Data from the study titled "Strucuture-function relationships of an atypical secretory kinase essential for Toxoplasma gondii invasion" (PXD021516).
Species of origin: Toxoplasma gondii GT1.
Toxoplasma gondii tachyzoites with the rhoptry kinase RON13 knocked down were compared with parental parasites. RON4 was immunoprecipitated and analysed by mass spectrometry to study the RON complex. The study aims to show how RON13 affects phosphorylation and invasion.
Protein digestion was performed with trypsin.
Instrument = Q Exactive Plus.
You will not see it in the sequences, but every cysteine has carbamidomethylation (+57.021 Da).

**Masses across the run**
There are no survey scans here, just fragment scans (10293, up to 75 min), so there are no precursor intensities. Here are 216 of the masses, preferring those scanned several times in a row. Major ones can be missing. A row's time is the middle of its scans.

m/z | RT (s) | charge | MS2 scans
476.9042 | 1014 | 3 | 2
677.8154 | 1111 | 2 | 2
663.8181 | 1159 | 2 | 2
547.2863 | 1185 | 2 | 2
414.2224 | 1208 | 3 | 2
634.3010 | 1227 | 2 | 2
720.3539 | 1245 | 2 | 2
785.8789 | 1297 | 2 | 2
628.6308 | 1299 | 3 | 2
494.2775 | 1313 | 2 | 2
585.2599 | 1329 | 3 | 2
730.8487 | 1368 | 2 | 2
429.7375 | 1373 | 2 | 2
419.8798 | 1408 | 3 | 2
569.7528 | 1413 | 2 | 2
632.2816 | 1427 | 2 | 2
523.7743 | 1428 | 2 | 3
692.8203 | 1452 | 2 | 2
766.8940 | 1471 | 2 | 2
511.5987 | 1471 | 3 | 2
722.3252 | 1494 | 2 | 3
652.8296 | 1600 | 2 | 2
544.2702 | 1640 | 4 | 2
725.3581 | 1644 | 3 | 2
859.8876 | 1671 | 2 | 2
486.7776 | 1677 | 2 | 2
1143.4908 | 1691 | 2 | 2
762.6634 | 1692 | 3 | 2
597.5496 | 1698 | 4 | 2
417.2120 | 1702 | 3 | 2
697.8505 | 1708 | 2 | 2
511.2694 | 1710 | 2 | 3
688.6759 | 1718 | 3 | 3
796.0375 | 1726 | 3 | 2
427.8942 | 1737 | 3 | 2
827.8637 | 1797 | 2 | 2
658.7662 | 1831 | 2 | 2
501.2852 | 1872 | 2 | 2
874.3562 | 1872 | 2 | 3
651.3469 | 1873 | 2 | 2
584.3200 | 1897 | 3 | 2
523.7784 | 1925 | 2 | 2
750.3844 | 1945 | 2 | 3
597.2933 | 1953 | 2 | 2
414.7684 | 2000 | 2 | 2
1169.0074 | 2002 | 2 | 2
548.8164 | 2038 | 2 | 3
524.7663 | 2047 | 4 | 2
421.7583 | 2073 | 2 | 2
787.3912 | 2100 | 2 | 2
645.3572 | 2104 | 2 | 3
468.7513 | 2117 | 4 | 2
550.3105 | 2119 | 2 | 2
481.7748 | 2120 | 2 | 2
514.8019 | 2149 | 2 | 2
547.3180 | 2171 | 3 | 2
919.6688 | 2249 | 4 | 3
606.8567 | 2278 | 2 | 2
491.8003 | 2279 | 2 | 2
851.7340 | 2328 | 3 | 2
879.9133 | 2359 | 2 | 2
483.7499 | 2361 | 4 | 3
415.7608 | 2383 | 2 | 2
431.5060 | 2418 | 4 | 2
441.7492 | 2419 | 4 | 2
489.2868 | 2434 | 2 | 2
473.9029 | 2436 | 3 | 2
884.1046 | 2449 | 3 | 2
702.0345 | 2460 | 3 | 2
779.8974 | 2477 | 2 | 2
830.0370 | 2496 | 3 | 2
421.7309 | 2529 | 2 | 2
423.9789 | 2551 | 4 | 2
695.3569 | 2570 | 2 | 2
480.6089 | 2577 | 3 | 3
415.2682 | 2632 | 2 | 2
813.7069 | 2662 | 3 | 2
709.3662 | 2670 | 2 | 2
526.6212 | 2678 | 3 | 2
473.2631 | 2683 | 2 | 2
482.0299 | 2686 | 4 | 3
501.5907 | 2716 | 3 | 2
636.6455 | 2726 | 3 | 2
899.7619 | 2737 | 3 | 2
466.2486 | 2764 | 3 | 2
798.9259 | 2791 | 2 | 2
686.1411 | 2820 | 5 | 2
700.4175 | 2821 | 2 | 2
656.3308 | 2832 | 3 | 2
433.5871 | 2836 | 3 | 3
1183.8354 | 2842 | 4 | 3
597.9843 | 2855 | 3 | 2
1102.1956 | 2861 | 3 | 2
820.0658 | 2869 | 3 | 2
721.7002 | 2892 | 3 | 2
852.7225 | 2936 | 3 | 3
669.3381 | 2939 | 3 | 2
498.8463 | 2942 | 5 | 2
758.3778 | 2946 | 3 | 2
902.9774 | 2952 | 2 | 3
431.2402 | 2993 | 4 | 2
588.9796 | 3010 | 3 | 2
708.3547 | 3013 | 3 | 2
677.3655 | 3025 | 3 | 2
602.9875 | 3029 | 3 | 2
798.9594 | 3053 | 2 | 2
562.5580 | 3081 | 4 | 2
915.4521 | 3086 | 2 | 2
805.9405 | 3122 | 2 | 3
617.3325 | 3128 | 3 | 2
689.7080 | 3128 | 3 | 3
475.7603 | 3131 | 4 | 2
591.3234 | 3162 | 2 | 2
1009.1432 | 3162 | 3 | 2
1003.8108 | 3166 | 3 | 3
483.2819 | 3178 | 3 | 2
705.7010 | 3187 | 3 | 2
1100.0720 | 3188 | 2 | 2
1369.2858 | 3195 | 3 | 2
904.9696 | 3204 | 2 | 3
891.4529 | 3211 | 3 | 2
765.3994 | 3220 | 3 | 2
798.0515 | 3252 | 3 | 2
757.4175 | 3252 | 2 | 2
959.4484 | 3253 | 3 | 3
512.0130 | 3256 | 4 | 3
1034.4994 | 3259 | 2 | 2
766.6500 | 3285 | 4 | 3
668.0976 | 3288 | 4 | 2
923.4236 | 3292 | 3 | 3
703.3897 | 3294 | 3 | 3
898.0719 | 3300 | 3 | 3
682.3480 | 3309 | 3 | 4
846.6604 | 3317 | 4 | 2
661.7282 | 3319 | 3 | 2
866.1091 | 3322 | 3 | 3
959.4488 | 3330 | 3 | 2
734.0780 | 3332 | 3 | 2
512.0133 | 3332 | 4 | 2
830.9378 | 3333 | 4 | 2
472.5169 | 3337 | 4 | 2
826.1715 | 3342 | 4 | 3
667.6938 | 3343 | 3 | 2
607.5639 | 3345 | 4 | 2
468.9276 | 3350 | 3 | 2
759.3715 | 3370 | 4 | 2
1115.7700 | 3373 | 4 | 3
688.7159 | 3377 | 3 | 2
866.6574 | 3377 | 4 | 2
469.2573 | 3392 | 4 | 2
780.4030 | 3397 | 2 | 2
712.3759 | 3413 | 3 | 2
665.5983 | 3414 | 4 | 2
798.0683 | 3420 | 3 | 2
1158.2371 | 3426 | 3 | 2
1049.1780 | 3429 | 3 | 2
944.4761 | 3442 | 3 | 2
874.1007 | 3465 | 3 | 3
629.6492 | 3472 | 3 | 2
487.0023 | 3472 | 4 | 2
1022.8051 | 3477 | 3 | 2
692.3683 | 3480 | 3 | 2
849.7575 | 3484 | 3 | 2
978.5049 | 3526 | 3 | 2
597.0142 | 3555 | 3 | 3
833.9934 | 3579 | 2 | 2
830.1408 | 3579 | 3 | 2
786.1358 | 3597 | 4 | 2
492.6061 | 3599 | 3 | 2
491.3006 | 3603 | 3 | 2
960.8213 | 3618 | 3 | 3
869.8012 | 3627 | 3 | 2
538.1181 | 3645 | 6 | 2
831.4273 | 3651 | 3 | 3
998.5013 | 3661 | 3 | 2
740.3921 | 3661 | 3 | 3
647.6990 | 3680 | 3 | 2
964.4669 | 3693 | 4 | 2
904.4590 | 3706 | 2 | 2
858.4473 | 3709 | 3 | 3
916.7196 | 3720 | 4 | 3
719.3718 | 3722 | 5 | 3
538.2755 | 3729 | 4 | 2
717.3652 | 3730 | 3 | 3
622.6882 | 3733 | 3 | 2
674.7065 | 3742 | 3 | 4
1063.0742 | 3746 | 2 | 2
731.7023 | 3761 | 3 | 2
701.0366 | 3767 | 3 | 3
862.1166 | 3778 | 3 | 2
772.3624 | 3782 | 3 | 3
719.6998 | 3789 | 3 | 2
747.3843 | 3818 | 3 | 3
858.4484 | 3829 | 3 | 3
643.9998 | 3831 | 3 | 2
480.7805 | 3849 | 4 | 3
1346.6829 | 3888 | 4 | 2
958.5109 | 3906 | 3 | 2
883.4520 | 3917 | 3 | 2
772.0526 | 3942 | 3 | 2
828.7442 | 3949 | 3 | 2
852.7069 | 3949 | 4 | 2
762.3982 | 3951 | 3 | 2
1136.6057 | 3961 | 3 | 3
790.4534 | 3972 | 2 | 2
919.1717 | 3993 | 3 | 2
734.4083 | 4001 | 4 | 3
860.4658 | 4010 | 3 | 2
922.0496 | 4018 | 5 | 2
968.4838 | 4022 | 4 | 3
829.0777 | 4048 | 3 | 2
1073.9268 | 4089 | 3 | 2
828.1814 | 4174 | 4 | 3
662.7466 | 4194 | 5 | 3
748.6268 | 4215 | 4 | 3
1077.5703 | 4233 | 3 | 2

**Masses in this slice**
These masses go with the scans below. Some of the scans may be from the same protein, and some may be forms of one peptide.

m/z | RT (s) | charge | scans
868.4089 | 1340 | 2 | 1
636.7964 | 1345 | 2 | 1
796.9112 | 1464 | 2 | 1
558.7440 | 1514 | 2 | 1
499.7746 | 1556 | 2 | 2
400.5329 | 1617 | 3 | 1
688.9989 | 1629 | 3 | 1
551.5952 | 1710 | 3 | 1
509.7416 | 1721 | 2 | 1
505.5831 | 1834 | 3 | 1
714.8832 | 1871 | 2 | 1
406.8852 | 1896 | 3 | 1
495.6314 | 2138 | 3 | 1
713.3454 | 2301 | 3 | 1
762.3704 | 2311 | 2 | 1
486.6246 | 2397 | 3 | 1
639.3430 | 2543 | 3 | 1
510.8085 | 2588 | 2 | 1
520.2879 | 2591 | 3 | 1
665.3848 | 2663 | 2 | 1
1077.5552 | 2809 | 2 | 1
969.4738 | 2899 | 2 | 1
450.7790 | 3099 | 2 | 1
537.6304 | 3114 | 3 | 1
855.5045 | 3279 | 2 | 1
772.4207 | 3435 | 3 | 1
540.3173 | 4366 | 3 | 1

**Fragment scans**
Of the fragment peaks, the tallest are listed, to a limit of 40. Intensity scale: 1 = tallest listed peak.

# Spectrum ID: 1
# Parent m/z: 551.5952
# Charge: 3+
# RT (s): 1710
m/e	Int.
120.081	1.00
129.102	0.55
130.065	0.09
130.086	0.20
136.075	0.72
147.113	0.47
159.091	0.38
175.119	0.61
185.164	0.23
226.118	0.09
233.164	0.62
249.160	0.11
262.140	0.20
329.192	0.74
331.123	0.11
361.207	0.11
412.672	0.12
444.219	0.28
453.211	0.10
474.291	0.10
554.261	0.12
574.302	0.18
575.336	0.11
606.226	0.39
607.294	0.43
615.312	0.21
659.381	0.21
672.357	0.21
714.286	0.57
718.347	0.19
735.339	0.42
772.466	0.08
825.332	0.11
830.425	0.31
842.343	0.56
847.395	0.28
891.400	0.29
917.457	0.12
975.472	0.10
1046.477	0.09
What it could be:
- EDQHNPEEVTLVDK	good
Peak labels: 147.113 (y1), 262.140 (y2), 361.207 (y3), 474.291 (y4), 575.336 (y5), 129.102 (y1-H2O), 130.086 (y1-NH3), 329.192 (y6-NH3²⁺), 606.226 (b5-H2O)

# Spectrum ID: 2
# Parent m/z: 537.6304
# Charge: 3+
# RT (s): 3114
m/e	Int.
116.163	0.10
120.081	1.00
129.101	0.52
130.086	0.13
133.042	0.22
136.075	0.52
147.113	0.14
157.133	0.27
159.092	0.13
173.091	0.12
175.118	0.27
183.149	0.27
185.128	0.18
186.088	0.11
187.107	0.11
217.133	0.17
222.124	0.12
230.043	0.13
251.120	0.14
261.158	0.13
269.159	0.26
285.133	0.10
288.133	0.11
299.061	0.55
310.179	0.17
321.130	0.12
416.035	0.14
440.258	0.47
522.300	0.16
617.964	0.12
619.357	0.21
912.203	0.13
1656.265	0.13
What it could be:
- LAYAINWIERAYK	tentative
Peak labels: 147.113 (y1), 310.179 (y2), 269.159 (y4²⁺), 185.128 (b2), 129.101 (y1-H2O), 130.086 (y1-NH3), 157.133 (a2), 136.075 (imm(Y)), 159.092 (imm(W))

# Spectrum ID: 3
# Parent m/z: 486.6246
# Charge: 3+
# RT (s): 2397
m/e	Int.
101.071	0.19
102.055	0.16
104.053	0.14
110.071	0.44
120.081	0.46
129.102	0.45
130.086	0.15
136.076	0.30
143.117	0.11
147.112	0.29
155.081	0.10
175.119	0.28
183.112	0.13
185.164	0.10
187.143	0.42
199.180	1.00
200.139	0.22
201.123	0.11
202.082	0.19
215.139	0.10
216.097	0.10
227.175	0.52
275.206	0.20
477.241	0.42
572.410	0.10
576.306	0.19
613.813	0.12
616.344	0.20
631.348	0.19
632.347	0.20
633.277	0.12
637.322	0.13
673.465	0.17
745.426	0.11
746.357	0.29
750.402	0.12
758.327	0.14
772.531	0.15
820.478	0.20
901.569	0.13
What it could be:
- LLSNEEVTALIKK	firm
Peak labels: 147.112 (y1), 275.206 (y2), 572.410 (y5), 673.465 (y6), 772.531 (y7), 901.569 (y8), 616.344 (y11²⁺), 227.175 (b2), 129.102 (y1-H2O), 130.086 (y1-NH3), 199.180 (a2), 102.055 (imm(E))

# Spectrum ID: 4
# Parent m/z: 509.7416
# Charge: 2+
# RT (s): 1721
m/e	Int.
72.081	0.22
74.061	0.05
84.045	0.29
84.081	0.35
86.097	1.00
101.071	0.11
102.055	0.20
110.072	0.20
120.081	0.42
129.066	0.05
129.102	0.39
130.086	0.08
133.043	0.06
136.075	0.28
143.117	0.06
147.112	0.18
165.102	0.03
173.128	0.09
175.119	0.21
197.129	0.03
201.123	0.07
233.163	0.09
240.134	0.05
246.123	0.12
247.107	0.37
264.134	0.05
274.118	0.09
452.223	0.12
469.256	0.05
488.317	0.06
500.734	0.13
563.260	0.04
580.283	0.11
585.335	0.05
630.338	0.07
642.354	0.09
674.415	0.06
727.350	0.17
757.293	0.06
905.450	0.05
What it could be:
- QYFQNYR	firm
Peak labels: 175.119 (y1), 452.223 (y3), 580.283 (y4), 727.350 (y5), 563.260 (y4-NH3), 274.118 (b2-H2O), 101.071 (a1), 264.134 (a2), 500.734 (parent-H2O²⁺), 84.045 (imm(Q-NH3)), 120.081 (imm(F)), 136.075 (imm(Y))

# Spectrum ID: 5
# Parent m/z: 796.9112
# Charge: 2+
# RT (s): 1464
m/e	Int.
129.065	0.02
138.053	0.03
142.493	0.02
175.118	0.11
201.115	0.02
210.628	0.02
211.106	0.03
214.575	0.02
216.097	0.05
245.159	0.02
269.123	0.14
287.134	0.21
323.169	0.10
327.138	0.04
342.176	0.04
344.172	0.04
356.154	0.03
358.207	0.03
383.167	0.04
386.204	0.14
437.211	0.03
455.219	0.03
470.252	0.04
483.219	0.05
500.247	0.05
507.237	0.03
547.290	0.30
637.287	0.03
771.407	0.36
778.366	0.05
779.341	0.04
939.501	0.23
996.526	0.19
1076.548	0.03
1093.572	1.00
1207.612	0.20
What it could be:
- ASQVNPGPAPGSVNAAR	good
Peak labels: 175.118 (y1), 771.407 (y8), 939.501 (y10), 470.252 (y10²⁺), 996.526 (y11), 1093.572 (y12), 547.290 (y12²⁺), 1207.612 (y13), 287.134 (b3), 386.204 (b4), 500.247 (b5), 1076.548 (y12-NH3), 269.123 (b3-H2O), 483.219 (b5-NH3), 637.287 (b7-NH3), 358.207 (a4), 216.097 (SQ internal), 323.169 (PGPA internal), 342.176 (QVN internal)

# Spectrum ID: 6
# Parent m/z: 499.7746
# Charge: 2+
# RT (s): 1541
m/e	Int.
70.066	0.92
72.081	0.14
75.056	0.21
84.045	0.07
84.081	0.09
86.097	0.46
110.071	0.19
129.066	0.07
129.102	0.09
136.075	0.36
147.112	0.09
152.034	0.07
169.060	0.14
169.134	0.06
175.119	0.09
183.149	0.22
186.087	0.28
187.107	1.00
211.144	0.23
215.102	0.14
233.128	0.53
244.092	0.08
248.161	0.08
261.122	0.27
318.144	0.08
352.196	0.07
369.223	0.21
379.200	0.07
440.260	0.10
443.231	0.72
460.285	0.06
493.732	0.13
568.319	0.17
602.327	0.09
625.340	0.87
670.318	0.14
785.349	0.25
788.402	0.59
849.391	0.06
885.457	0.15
What it could be:
- IPYGGAAPPR	firm
Peak labels: 175.119 (y1), 369.223 (y3), 440.260 (y4), 568.319 (y6), 625.340 (y7), 788.402 (y8), 885.457 (y9), 443.231 (y9²⁺), 211.144 (b2), 352.196 (y3-NH3), 183.149 (a2), 129.066 (GA internal), 186.087 (GGA internal), 233.128 (PY-CO internal), 261.122 (PY internal), 318.144 (PYG internal), 70.066 (imm(P)), 86.097 (imm(L/I)), 136.075 (imm(Y))

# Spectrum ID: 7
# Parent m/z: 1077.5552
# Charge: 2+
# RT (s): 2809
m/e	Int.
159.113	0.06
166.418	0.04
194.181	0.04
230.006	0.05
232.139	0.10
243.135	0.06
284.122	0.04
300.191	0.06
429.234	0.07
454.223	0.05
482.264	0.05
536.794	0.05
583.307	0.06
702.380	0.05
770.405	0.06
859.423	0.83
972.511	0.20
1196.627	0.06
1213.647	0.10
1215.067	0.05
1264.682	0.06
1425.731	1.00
What it could be:
- SVIEATQPDQLLPLGSTGDGR	good
Peak labels: 232.139 (y2), 859.423 (y9), 972.511 (y10), 1213.647 (y12), 1425.731 (y14), 300.191 (b3), 429.234 (b4), 1196.627 (y12-NH3), 482.264 (b5-H2O), 583.307 (b6-H2O), 159.113 (a2), 243.135 (IE internal)

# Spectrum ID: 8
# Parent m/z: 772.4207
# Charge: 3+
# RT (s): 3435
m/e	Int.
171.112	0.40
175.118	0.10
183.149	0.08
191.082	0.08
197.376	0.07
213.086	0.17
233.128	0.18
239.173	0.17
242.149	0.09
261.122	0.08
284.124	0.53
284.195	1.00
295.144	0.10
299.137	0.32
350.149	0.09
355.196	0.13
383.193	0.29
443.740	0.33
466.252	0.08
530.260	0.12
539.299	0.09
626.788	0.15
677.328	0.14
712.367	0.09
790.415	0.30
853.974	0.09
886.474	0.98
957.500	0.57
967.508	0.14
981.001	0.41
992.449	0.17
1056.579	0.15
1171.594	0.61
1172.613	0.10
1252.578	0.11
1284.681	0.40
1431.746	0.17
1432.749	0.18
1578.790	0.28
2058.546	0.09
What it could be:
- GLLAPDAVFFLDVAPQETQKR	firm
Peak labels: 175.118 (y1), 886.474 (y7), 443.740 (y7²⁺), 957.500 (y8), 1056.579 (y9), 1171.594 (y10), 1284.681 (y11), 1431.746 (y12), 1578.790 (y13), 981.001 (y17²⁺), 171.112 (b2), 284.195 (b3), 213.086 (PD internal), 284.124 (APD internal), 295.144 (FF internal), 383.193 (PDAV internal), 530.260 (PDAVF internal), 677.328 (PDAVFF internal), 1432.749 (y12+i)

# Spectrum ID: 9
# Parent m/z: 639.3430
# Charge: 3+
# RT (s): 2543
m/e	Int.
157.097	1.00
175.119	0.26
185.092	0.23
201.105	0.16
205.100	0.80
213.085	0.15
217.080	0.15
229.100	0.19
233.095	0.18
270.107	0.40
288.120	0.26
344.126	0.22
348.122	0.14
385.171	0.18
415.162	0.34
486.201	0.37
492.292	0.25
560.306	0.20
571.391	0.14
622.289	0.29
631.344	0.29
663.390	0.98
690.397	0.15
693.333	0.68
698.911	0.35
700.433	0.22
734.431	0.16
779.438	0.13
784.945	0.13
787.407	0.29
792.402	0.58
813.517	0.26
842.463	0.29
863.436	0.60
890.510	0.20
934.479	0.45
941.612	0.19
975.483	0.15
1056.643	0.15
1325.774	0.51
What it could be:
- TMDTAAPTADKLEIAIVR	firm
Peak labels: 175.119 (y1), 571.391 (y5), 700.433 (y6), 813.517 (y7), 941.612 (y8), 1056.643 (y9), 1325.774 (y12), 663.390 (y12²⁺), 698.911 (y13²⁺), 734.431 (y14²⁺), 784.945 (y15²⁺), 842.463 (y16²⁺), 233.095 (b2), 348.122 (b3), 690.397 (y13-NH3²⁺), 205.100 (a2), 270.107 (DTA-H2O internal), 288.120 (DTA internal), 385.171 (PTAD internal)

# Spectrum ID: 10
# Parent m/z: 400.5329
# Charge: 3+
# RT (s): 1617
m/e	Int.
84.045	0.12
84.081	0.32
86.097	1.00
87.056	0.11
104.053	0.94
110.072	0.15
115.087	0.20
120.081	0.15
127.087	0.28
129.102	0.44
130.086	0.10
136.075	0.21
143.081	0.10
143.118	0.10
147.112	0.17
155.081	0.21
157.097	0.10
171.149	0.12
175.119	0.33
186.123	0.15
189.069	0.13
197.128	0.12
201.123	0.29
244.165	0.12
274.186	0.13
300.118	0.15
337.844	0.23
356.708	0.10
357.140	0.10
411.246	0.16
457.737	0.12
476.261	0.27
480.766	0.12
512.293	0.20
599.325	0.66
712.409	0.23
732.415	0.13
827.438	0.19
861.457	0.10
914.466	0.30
What it could be:
- MGPSDISTHVR	firm
Peak labels: 175.119 (y1), 274.186 (y2), 411.246 (y3), 512.293 (y4), 599.325 (y5), 712.409 (y6), 356.708 (y6²⁺), 827.438 (y7), 914.466 (y8), 457.737 (y8²⁺), 337.844 (y9³⁺), 189.069 (b2), 127.087 (GP-CO internal), 155.081 (GP internal), 201.123 (IS internal), 300.118 (PSD internal), 357.140 (GPSD internal), 86.097 (imm(L/I)), 104.053 (imm(M)), 110.072 (imm(H))

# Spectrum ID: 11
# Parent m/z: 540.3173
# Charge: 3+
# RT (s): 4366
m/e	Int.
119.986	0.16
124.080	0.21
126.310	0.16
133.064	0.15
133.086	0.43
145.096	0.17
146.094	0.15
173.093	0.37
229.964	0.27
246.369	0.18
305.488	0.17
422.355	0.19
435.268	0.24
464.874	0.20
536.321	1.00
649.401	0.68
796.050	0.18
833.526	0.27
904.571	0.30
What it could be:
- TAVVAAMAAALITLFR	good
Peak labels: 435.268 (y3), 536.321 (y4), 649.401 (y5), 833.526 (y7), 904.571 (y8), 173.093 (b2), 145.096 (a2)

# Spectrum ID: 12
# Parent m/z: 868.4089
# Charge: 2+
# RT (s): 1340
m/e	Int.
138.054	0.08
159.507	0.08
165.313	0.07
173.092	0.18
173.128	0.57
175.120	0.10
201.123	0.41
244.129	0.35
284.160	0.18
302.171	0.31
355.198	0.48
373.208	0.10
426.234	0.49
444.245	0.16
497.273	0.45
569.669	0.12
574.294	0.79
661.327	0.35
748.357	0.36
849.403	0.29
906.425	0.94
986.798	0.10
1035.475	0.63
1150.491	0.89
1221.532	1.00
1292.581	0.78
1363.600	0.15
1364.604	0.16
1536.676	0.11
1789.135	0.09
What it could be:
- TVTAAAADEGTSSPASGSR	firm
Peak labels: 175.120 (y1), 574.294 (y6), 661.327 (y7), 748.357 (y8), 849.403 (y9), 906.425 (y10), 1035.475 (y11), 1150.491 (y12), 1221.532 (y13), 1292.581 (y14), 1363.600 (y15), 201.123 (b2), 302.171 (b3), 373.208 (b4), 444.245 (b5), 284.160 (b3-H2O), 355.198 (b4-H2O), 426.234 (b5-H2O), 497.273 (b6-H2O), 173.128 (a2), 173.092 (TA internal), 244.129 (TAA internal), 1364.604 (y15+i)

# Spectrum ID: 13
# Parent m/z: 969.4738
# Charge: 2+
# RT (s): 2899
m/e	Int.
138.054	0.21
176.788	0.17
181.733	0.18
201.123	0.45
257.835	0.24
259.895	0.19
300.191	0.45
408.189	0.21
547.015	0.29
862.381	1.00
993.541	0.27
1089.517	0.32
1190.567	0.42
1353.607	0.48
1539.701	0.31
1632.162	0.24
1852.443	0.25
What it could be:
- SLVVDAYTNLANEACAAR	good
Peak labels: 862.381 (y8), 1089.517 (y10), 1190.567 (y11), 1353.607 (y12), 1539.701 (y14), 201.123 (b2), 300.191 (b3)

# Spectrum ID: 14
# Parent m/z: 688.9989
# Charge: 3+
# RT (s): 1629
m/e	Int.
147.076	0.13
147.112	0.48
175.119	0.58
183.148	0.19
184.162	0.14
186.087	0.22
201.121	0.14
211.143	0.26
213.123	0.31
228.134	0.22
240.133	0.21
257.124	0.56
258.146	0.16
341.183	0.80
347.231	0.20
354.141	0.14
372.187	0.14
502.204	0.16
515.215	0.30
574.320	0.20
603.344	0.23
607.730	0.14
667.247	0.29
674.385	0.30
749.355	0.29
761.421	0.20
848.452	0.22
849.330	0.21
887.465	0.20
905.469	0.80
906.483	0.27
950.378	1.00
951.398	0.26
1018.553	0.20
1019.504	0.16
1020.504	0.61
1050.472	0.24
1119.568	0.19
What it could be:
- SSSSNRDDTPLGSSALQNTK	good
Peak labels: 147.112 (y1), 603.344 (y5), 674.385 (y6), 761.421 (y7), 848.452 (y8), 905.469 (y9), 1018.553 (y10), 849.330 (b8), 950.378 (b9), 887.465 (y9-H2O), 515.215 (b10-H2O²⁺), 147.076 (a2), 240.133 (LGS-H2O internal), 258.146 (LGS internal)

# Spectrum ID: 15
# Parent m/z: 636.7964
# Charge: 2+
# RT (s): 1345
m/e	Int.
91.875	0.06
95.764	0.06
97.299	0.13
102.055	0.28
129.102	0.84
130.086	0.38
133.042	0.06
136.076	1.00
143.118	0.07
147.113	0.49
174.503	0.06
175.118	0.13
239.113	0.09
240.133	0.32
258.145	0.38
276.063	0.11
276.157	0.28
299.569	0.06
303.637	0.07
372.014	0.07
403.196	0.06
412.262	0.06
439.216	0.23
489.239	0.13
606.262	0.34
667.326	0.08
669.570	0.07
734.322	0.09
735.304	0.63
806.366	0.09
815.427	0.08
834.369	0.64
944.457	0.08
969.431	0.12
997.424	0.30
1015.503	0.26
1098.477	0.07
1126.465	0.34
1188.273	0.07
What it could be:
- RGGYGDEVYEK	firm
Peak labels: 147.113 (y1), 276.157 (y2), 439.216 (y3), 667.326 (y5), 606.262 (b6), 303.637 (b6²⁺), 735.304 (b7), 834.369 (b8), 997.424 (b9), 1126.465 (b10), 129.102 (y1-H2O), 130.086 (y1-NH3), 258.145 (y2-H2O), 1098.477 (y10-H2O), 102.055 (imm(E)), 136.076 (imm(Y))

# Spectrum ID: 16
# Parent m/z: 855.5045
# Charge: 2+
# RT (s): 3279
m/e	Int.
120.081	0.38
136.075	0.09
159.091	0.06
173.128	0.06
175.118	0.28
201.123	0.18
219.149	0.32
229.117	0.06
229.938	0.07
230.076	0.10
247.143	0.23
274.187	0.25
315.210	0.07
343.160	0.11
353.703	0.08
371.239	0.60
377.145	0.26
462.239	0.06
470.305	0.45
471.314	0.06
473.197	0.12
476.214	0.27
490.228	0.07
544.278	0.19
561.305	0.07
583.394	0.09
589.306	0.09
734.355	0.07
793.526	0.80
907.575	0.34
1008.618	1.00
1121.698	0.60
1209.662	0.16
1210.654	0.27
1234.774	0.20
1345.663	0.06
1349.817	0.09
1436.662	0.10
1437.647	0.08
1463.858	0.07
What it could be:
- VFNDLITNPLIVPVR	firm
Peak labels: 175.118 (y1), 274.187 (y2), 371.239 (y3), 470.305 (y4), 583.394 (y5), 793.526 (y7), 907.575 (y8), 1008.618 (y9), 1121.698 (y10), 1234.774 (y11), 1349.817 (y12), 1463.858 (y13), 247.143 (b2), 476.214 (b4), 589.306 (b5), 219.149 (a2), 561.305 (a5), 201.123 (DL-CO internal), 229.117 (DL internal), 230.076 (ND internal), 343.160 (NDL internal), 377.145 (FND internal), 490.228 (FNDL internal), 120.081 (imm(F))

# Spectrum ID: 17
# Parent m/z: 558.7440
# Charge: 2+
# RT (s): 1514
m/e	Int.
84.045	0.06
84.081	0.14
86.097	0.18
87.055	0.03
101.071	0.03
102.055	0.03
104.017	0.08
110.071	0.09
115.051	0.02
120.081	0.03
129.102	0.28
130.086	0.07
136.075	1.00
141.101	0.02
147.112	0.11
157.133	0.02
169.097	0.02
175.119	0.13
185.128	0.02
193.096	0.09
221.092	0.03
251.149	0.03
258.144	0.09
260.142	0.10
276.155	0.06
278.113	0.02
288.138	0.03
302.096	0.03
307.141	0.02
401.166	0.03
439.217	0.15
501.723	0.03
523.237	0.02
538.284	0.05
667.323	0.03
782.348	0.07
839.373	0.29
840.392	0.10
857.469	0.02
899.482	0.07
Compared with scan 15, the neutral mass is about 156.10 Da lighter. Shared peaks include that scan's y1, y2, y3 and y5.
What it could be:
- GGYGDEVYEK	firm
Peak labels: 147.112 (y1), 276.155 (y2), 439.217 (y3), 538.284 (y4), 667.323 (y5), 782.348 (y6), 839.373 (y7), 501.723 (y8²⁺), 115.051 (b2), 278.113 (b3), 129.102 (y1-H2O), 130.086 (y1-NH3), 258.144 (y2-H2O), 87.055 (a2), 193.096 (GY-CO internal), 221.092 (GY internal), 302.096 (GDE internal), 401.166 (GDEV internal), 84.045 (imm(E-H2O)), 84.081 (imm(K-NH3)), 102.055 (imm(E)), 136.075 (imm(Y))

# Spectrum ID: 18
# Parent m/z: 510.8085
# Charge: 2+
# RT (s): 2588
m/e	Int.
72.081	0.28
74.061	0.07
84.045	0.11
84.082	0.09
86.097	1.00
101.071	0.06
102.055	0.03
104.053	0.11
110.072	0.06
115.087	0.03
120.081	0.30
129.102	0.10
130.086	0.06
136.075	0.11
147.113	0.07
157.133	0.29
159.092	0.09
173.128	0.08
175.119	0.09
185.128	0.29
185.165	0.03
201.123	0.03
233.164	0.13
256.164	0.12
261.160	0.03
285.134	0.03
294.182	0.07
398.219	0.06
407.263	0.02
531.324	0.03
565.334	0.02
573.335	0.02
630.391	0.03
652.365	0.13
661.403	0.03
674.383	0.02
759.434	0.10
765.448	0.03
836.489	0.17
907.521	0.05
What it could be:
- LAALSGTLFK	firm
Peak labels: 147.113 (y1), 294.182 (y2), 407.263 (y3), 565.334 (y5), 652.365 (y6), 765.448 (y7), 836.489 (y8), 907.521 (y9), 185.128 (b2), 256.164 (b3), 129.102 (y1-H2O), 130.086 (y1-NH3), 157.133 (a2), 173.128 (LS-CO internal), 201.123 (LS internal), 233.164 (LF-CO internal), 261.160 (LF internal), 74.061 (imm(T)), 84.082 (imm(K-NH3)), 86.097 (imm(L/I)), 120.081 (imm(F))

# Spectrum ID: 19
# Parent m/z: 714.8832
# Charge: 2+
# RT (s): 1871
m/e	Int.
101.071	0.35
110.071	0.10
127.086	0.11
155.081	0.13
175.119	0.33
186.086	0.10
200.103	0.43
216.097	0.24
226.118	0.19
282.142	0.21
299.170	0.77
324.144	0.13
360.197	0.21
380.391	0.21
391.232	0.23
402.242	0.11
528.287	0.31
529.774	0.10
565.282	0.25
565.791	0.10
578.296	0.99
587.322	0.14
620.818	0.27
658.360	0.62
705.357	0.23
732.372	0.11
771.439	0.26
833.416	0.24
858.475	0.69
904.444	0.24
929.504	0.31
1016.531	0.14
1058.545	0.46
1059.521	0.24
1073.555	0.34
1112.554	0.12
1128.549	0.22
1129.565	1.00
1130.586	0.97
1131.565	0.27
What it could be:
- LGQGGSASLANINAR	firm
Peak labels: 175.119 (y1), 360.197 (y3), 587.322 (y5), 658.360 (y6), 771.439 (y7), 858.475 (y8), 929.504 (y9), 1016.531 (y10), 1073.555 (y11), 1130.586 (y12), 565.791 (y12²⁺), 299.170 (b3), 528.287 (y11-H2O²⁺), 1112.554 (y12-H2O), 620.818 (y13-H2O²⁺), 282.142 (b3-NH3), 186.086 (GQ internal), 216.097 (GSA internal), 101.071 (imm(Q))

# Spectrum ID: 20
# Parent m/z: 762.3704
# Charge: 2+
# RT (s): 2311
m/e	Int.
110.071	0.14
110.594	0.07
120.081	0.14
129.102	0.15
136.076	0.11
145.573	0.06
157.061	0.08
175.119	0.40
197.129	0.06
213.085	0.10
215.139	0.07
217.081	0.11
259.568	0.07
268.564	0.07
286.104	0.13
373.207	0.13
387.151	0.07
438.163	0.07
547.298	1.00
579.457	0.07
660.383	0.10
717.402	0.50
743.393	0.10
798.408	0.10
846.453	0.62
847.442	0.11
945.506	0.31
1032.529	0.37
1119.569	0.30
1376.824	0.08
What it could be:
- SSETSSVEGLPQFR	firm
Peak labels: 175.119 (y1), 547.298 (y4), 660.383 (y5), 717.402 (y6), 846.453 (y7), 945.506 (y8), 1032.529 (y9), 1119.569 (y10), 157.061 (b2-H2O), 286.104 (b3-H2O), 387.151 (b4-H2O), 217.081 (SE internal), 120.081 (imm(F))

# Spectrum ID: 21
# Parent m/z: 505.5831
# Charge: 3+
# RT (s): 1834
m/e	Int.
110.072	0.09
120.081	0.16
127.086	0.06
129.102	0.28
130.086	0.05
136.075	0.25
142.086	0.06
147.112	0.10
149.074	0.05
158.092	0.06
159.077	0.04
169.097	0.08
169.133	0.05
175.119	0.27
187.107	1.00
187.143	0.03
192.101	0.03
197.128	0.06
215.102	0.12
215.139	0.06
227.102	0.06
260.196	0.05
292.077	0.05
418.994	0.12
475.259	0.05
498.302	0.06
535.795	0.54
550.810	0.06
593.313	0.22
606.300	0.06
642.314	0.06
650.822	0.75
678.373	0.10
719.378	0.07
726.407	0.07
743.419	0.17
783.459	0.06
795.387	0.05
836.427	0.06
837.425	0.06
What it could be:
- DVDDGNRPPVAGFR	good
Peak labels: 175.119 (y1), 743.419 (y7), 535.795 (y10²⁺), 593.313 (y11²⁺), 650.822 (y12²⁺), 215.102 (b2), 158.092 (y1-NH3), 642.314 (y12-NH3²⁺), 187.107 (a2), 169.133 (PV-CO internal), 197.128 (PV internal), 120.081 (imm(F))

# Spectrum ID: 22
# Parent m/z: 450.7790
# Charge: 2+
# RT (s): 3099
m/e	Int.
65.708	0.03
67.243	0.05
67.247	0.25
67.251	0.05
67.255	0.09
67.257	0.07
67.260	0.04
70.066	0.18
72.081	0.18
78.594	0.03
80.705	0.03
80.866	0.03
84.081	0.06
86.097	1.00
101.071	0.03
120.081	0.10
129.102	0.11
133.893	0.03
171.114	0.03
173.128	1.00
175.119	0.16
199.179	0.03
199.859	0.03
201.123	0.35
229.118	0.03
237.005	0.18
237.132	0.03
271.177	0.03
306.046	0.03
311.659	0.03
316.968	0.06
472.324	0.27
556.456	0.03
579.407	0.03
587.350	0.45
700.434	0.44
What it could be:
- SLIDALLR	good
Peak labels: 175.119 (y1), 472.324 (y4), 587.350 (y5), 700.434 (y6), 201.123 (b2), 271.177 (y2-NH3), 173.128 (a2), 229.118 (ID internal), 86.097 (imm(L/I))

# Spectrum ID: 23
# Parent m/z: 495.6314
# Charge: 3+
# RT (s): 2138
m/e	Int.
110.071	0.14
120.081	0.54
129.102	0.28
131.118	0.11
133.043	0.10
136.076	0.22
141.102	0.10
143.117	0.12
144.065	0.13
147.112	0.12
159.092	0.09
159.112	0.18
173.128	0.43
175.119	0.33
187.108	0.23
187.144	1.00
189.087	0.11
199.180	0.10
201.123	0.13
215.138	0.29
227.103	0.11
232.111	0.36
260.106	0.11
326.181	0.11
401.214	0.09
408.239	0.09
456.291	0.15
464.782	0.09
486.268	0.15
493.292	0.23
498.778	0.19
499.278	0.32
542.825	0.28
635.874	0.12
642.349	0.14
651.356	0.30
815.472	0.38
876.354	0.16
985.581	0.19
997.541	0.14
What it could be:
- TLSVVGIGSSKPLAR	firm
Peak labels: 175.119 (y1), 456.291 (y4), 815.472 (y8), 408.239 (y8²⁺), 464.782 (y9²⁺), 985.581 (y10), 493.292 (y10²⁺), 542.825 (y11²⁺), 635.874 (y13²⁺), 215.138 (b2), 187.144 (a2)

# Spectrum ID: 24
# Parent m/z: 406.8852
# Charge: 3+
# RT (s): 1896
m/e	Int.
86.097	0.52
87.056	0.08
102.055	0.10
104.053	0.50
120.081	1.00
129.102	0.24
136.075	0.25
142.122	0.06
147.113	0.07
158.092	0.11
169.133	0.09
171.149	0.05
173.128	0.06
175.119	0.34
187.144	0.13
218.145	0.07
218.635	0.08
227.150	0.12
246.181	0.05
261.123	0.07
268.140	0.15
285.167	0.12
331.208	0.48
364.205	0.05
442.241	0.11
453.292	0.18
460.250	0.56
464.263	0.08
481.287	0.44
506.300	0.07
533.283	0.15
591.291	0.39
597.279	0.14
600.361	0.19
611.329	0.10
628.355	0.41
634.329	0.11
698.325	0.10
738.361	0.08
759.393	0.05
What it could be:
- QRPVFMEGVR	firm
Peak labels: 175.119 (y1), 331.208 (y3), 460.250 (y4), 591.291 (y5), 738.361 (y6), 285.167 (b2), 481.287 (b4), 628.355 (b5), 759.393 (b6), 158.092 (y1-NH3), 442.241 (y4-H2O), 268.140 (b2-NH3), 364.205 (b3-H2O), 464.263 (b4-NH3), 611.329 (b5-NH3), 453.292 (a4), 600.361 (a5), 102.055 (imm(E)), 104.053 (imm(M)), 120.081 (imm(F))

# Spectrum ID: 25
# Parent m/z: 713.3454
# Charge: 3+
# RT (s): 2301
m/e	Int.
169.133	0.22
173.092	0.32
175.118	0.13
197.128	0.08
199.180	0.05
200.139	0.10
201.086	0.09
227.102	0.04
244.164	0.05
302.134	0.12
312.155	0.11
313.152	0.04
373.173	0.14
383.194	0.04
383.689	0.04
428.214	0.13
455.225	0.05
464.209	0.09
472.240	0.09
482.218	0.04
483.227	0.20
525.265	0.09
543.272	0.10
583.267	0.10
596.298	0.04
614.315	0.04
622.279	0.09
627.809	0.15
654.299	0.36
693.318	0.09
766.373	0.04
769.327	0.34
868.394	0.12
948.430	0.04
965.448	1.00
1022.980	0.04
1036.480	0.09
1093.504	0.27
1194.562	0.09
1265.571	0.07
What it could be:
- TAEAVAASTAATGAPVDATFCR	firm
Peak labels: 175.118 (y1), 482.218 (y3), 583.267 (y4), 654.299 (y5), 769.327 (y6), 868.394 (y7), 965.448 (y8), 483.227 (y8²⁺), 1036.480 (y9), 1093.504 (y10), 1194.562 (y11), 173.092 (b2), 302.134 (b3), 373.173 (b4), 472.240 (b5), 543.272 (b6), 614.315 (b7), 464.209 (y3-H2O), 948.430 (y8-NH3), 525.265 (b6-H2O), 596.298 (b7-H2O), 169.133 (PV-CO internal), 197.128 (PV internal), 201.086 (AE internal), 312.155 (PVD internal), 383.194 (APVD internal)

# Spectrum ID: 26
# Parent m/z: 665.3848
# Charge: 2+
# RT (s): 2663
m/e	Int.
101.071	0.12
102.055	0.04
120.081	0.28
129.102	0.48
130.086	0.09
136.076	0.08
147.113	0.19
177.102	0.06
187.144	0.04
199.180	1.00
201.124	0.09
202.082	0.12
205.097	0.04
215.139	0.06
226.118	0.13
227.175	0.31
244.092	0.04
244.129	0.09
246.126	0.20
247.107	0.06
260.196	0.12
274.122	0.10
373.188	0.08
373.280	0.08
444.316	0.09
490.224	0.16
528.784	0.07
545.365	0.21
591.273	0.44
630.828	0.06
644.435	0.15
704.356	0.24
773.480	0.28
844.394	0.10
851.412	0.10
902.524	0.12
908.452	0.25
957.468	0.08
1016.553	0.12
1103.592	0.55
Against scan 3, the neutral mass is about 128.10 Da lighter. Shared peaks include that scan's b2 and y1. Moved by the same mass: that scan's y5 to 444.316 (y4 here), y6 to 545.365 (y5 here), y7 to 644.435 (y6 here), y8 to 773.480 (y7 here).
What it could be:
- LLSNEEVTALIK	firm
Peak labels: 147.113 (y1), 260.196 (y2), 373.280 (y3), 444.316 (y4), 545.365 (y5), 644.435 (y6), 773.480 (y7), 902.524 (y8), 1016.553 (y9), 1103.592 (y10), 227.175 (b2), 129.102 (y1-H2O), 130.086 (y1-NH3), 199.180 (a2), 201.124 (LS internal), 202.082 (SN internal), 244.092 (NE internal), 102.055 (imm(E))

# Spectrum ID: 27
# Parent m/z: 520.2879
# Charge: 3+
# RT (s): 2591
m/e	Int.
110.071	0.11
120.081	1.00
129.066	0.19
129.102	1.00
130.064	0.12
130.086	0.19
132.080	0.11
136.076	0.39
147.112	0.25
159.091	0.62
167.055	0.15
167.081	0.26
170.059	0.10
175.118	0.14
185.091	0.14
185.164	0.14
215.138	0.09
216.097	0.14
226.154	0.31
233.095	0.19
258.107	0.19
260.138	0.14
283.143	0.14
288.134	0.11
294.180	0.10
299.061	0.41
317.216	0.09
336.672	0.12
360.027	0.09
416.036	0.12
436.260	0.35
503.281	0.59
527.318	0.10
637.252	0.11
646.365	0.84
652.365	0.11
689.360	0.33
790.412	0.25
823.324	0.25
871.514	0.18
What it could be:
- EIKIEGVTWGEAVK	good
Peak labels: 147.112 (y1), 317.216 (y3), 503.281 (y5), 689.360 (y6), 790.412 (y7), 129.102 (y1-H2O), 130.086 (y1-NH3), 336.672 (y6-NH3²⁺), 652.365 (b6-H2O), 215.138 (a2), 258.107 (GEA internal), 159.091 (imm(W))

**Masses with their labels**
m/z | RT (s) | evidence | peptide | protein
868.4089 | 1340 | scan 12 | TVTAAAADEGTSSPASGSR | AAA family protein (S7UKM4)
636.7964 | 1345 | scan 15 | RGGYGDEVYEK | dTMP kinase (A0A125YT90)
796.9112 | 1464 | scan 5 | ASQVNPGPAPGSVNAAR | Transporter, major facilitator family protein (S7UMU8)
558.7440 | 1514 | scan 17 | GGYGDEVYEK | dTMP kinase (A0A125YT90)
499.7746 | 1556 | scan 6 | IPYGGAAPPR | Dense granule protein GRA8 (A0A125YYI5)
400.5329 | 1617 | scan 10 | MGPSDISTHVR | Dense granule protein GRA8 (A0A125YYI5)
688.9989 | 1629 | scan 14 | SSSSNRDDTPLGSSALQNTK | AAA family protein (S7UKM4)
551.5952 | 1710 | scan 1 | EDQHNPEEVTLVDK | Sodium/hydrogen exchanger NHE2 (S7ULM5)
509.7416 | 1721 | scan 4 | QYFQNYR | AAA family protein (S7UKM4)
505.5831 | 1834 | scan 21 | DVDDGNRPPVAGFR | AAA family protein (S7UKM4)
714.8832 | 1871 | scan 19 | LGQGGSASLANINAR | Transporter, major facilitator family protein (S7UMU8)
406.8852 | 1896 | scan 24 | QRPVFMEGVR | Dense granule protein GRA8 (A0A125YYI5)
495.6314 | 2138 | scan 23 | TLSVVGIGSSKPLAR | AAA family protein (S7UKM4)
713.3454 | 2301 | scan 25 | TAEAVAASTAATGAPVDATFCR | dTMP kinase (A0A125YT90)
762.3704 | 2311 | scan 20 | SSETSSVEGLPQFR | Transporter, major facilitator family protein (S7UMU8)
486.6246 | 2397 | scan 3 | LLSNEEVTALIKK | Proteasome subunit alpha type (A0A125YQC3)
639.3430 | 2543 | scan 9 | TMDTAAPTADKLEIAIVR | Proteasome subunit alpha type (A0A125YQC3)
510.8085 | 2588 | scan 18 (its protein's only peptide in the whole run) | LAALSGTLFK | DNA polymerase epsilon subunit B protein (S7V3L5) (rests on one peptide)
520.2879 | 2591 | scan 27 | EIKIEGVTWGEAVK | EF-1 guanine nucleotide exchange domain-containing protein (S7UX25)
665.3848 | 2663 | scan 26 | LLSNEEVTALIK | Proteasome subunit alpha type (A0A125YQC3)
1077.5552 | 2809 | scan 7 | SVIEATQPDQLLPLGSTGDGR | dTMP kinase (A0A125YT90)
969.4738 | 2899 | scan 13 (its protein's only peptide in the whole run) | SLVVDAYTNLANEACAAR | 14-3-3 superfamily protein (S7V4X7) (rests on one peptide)
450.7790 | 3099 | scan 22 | SLIDALLR | AAA family protein (S7UKM4)
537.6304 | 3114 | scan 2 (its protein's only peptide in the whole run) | LAYAINWIERAYK (uncertain) | Putative KDEL endoplasmic reticulum proteinretention receptor 2 (KDELR2) (S7UHH8), if the peptide is right (rests on one peptide)
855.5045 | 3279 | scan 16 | VFNDLITNPLIVPVR | Ribosome biogenesis protein BOP1 homolog (S7UGJ2)
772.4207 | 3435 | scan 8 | GLLAPDAVFFLDVAPQETQKR | dTMP kinase (A0A125YT90)
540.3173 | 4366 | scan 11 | TAVVAAMAAALITLFR | Dense granule protein GRA8 (A0A125YYI5)

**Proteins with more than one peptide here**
- Scans 3, 9 and 26: 3 peptides of Proteasome subunit alpha type (TGGT1_239500, A0A125YQC3). These scans cover residues 199-216 and 229-241 of its 252 residues.
- Scans 4, 12, 14, 21, 22 and 23: 6 peptides of AAA family protein (TGGT1_211690, S7UKM4). These scans cover residues 548-562, 637-644, 648-666, 713-719, 934-953 and 1249-1262 of its 1538 residues.
- Scans 5, 19 and 20: 3 peptides of Transporter, major facilitator family protein (TGGT1_253700, S7UMU8). These scans cover residues 620-633, 656-672 and 807-821 of its 1302 residues.
- Scans 6, 10, 11 and 24: 4 peptides of Dense granule protein GRA8 (TGGT1_254720, A0A125YYI5). These scans cover residues 178-187, 195-205 and 227-252 of its 267 residues.
- Scans 7, 8, 15, 17 and 25: 5 peptides of dTMP kinase (TGGT1_306970, A0A125YT90). These scans cover residues 146-167, 172-202 and 245-265 of its 273 residues.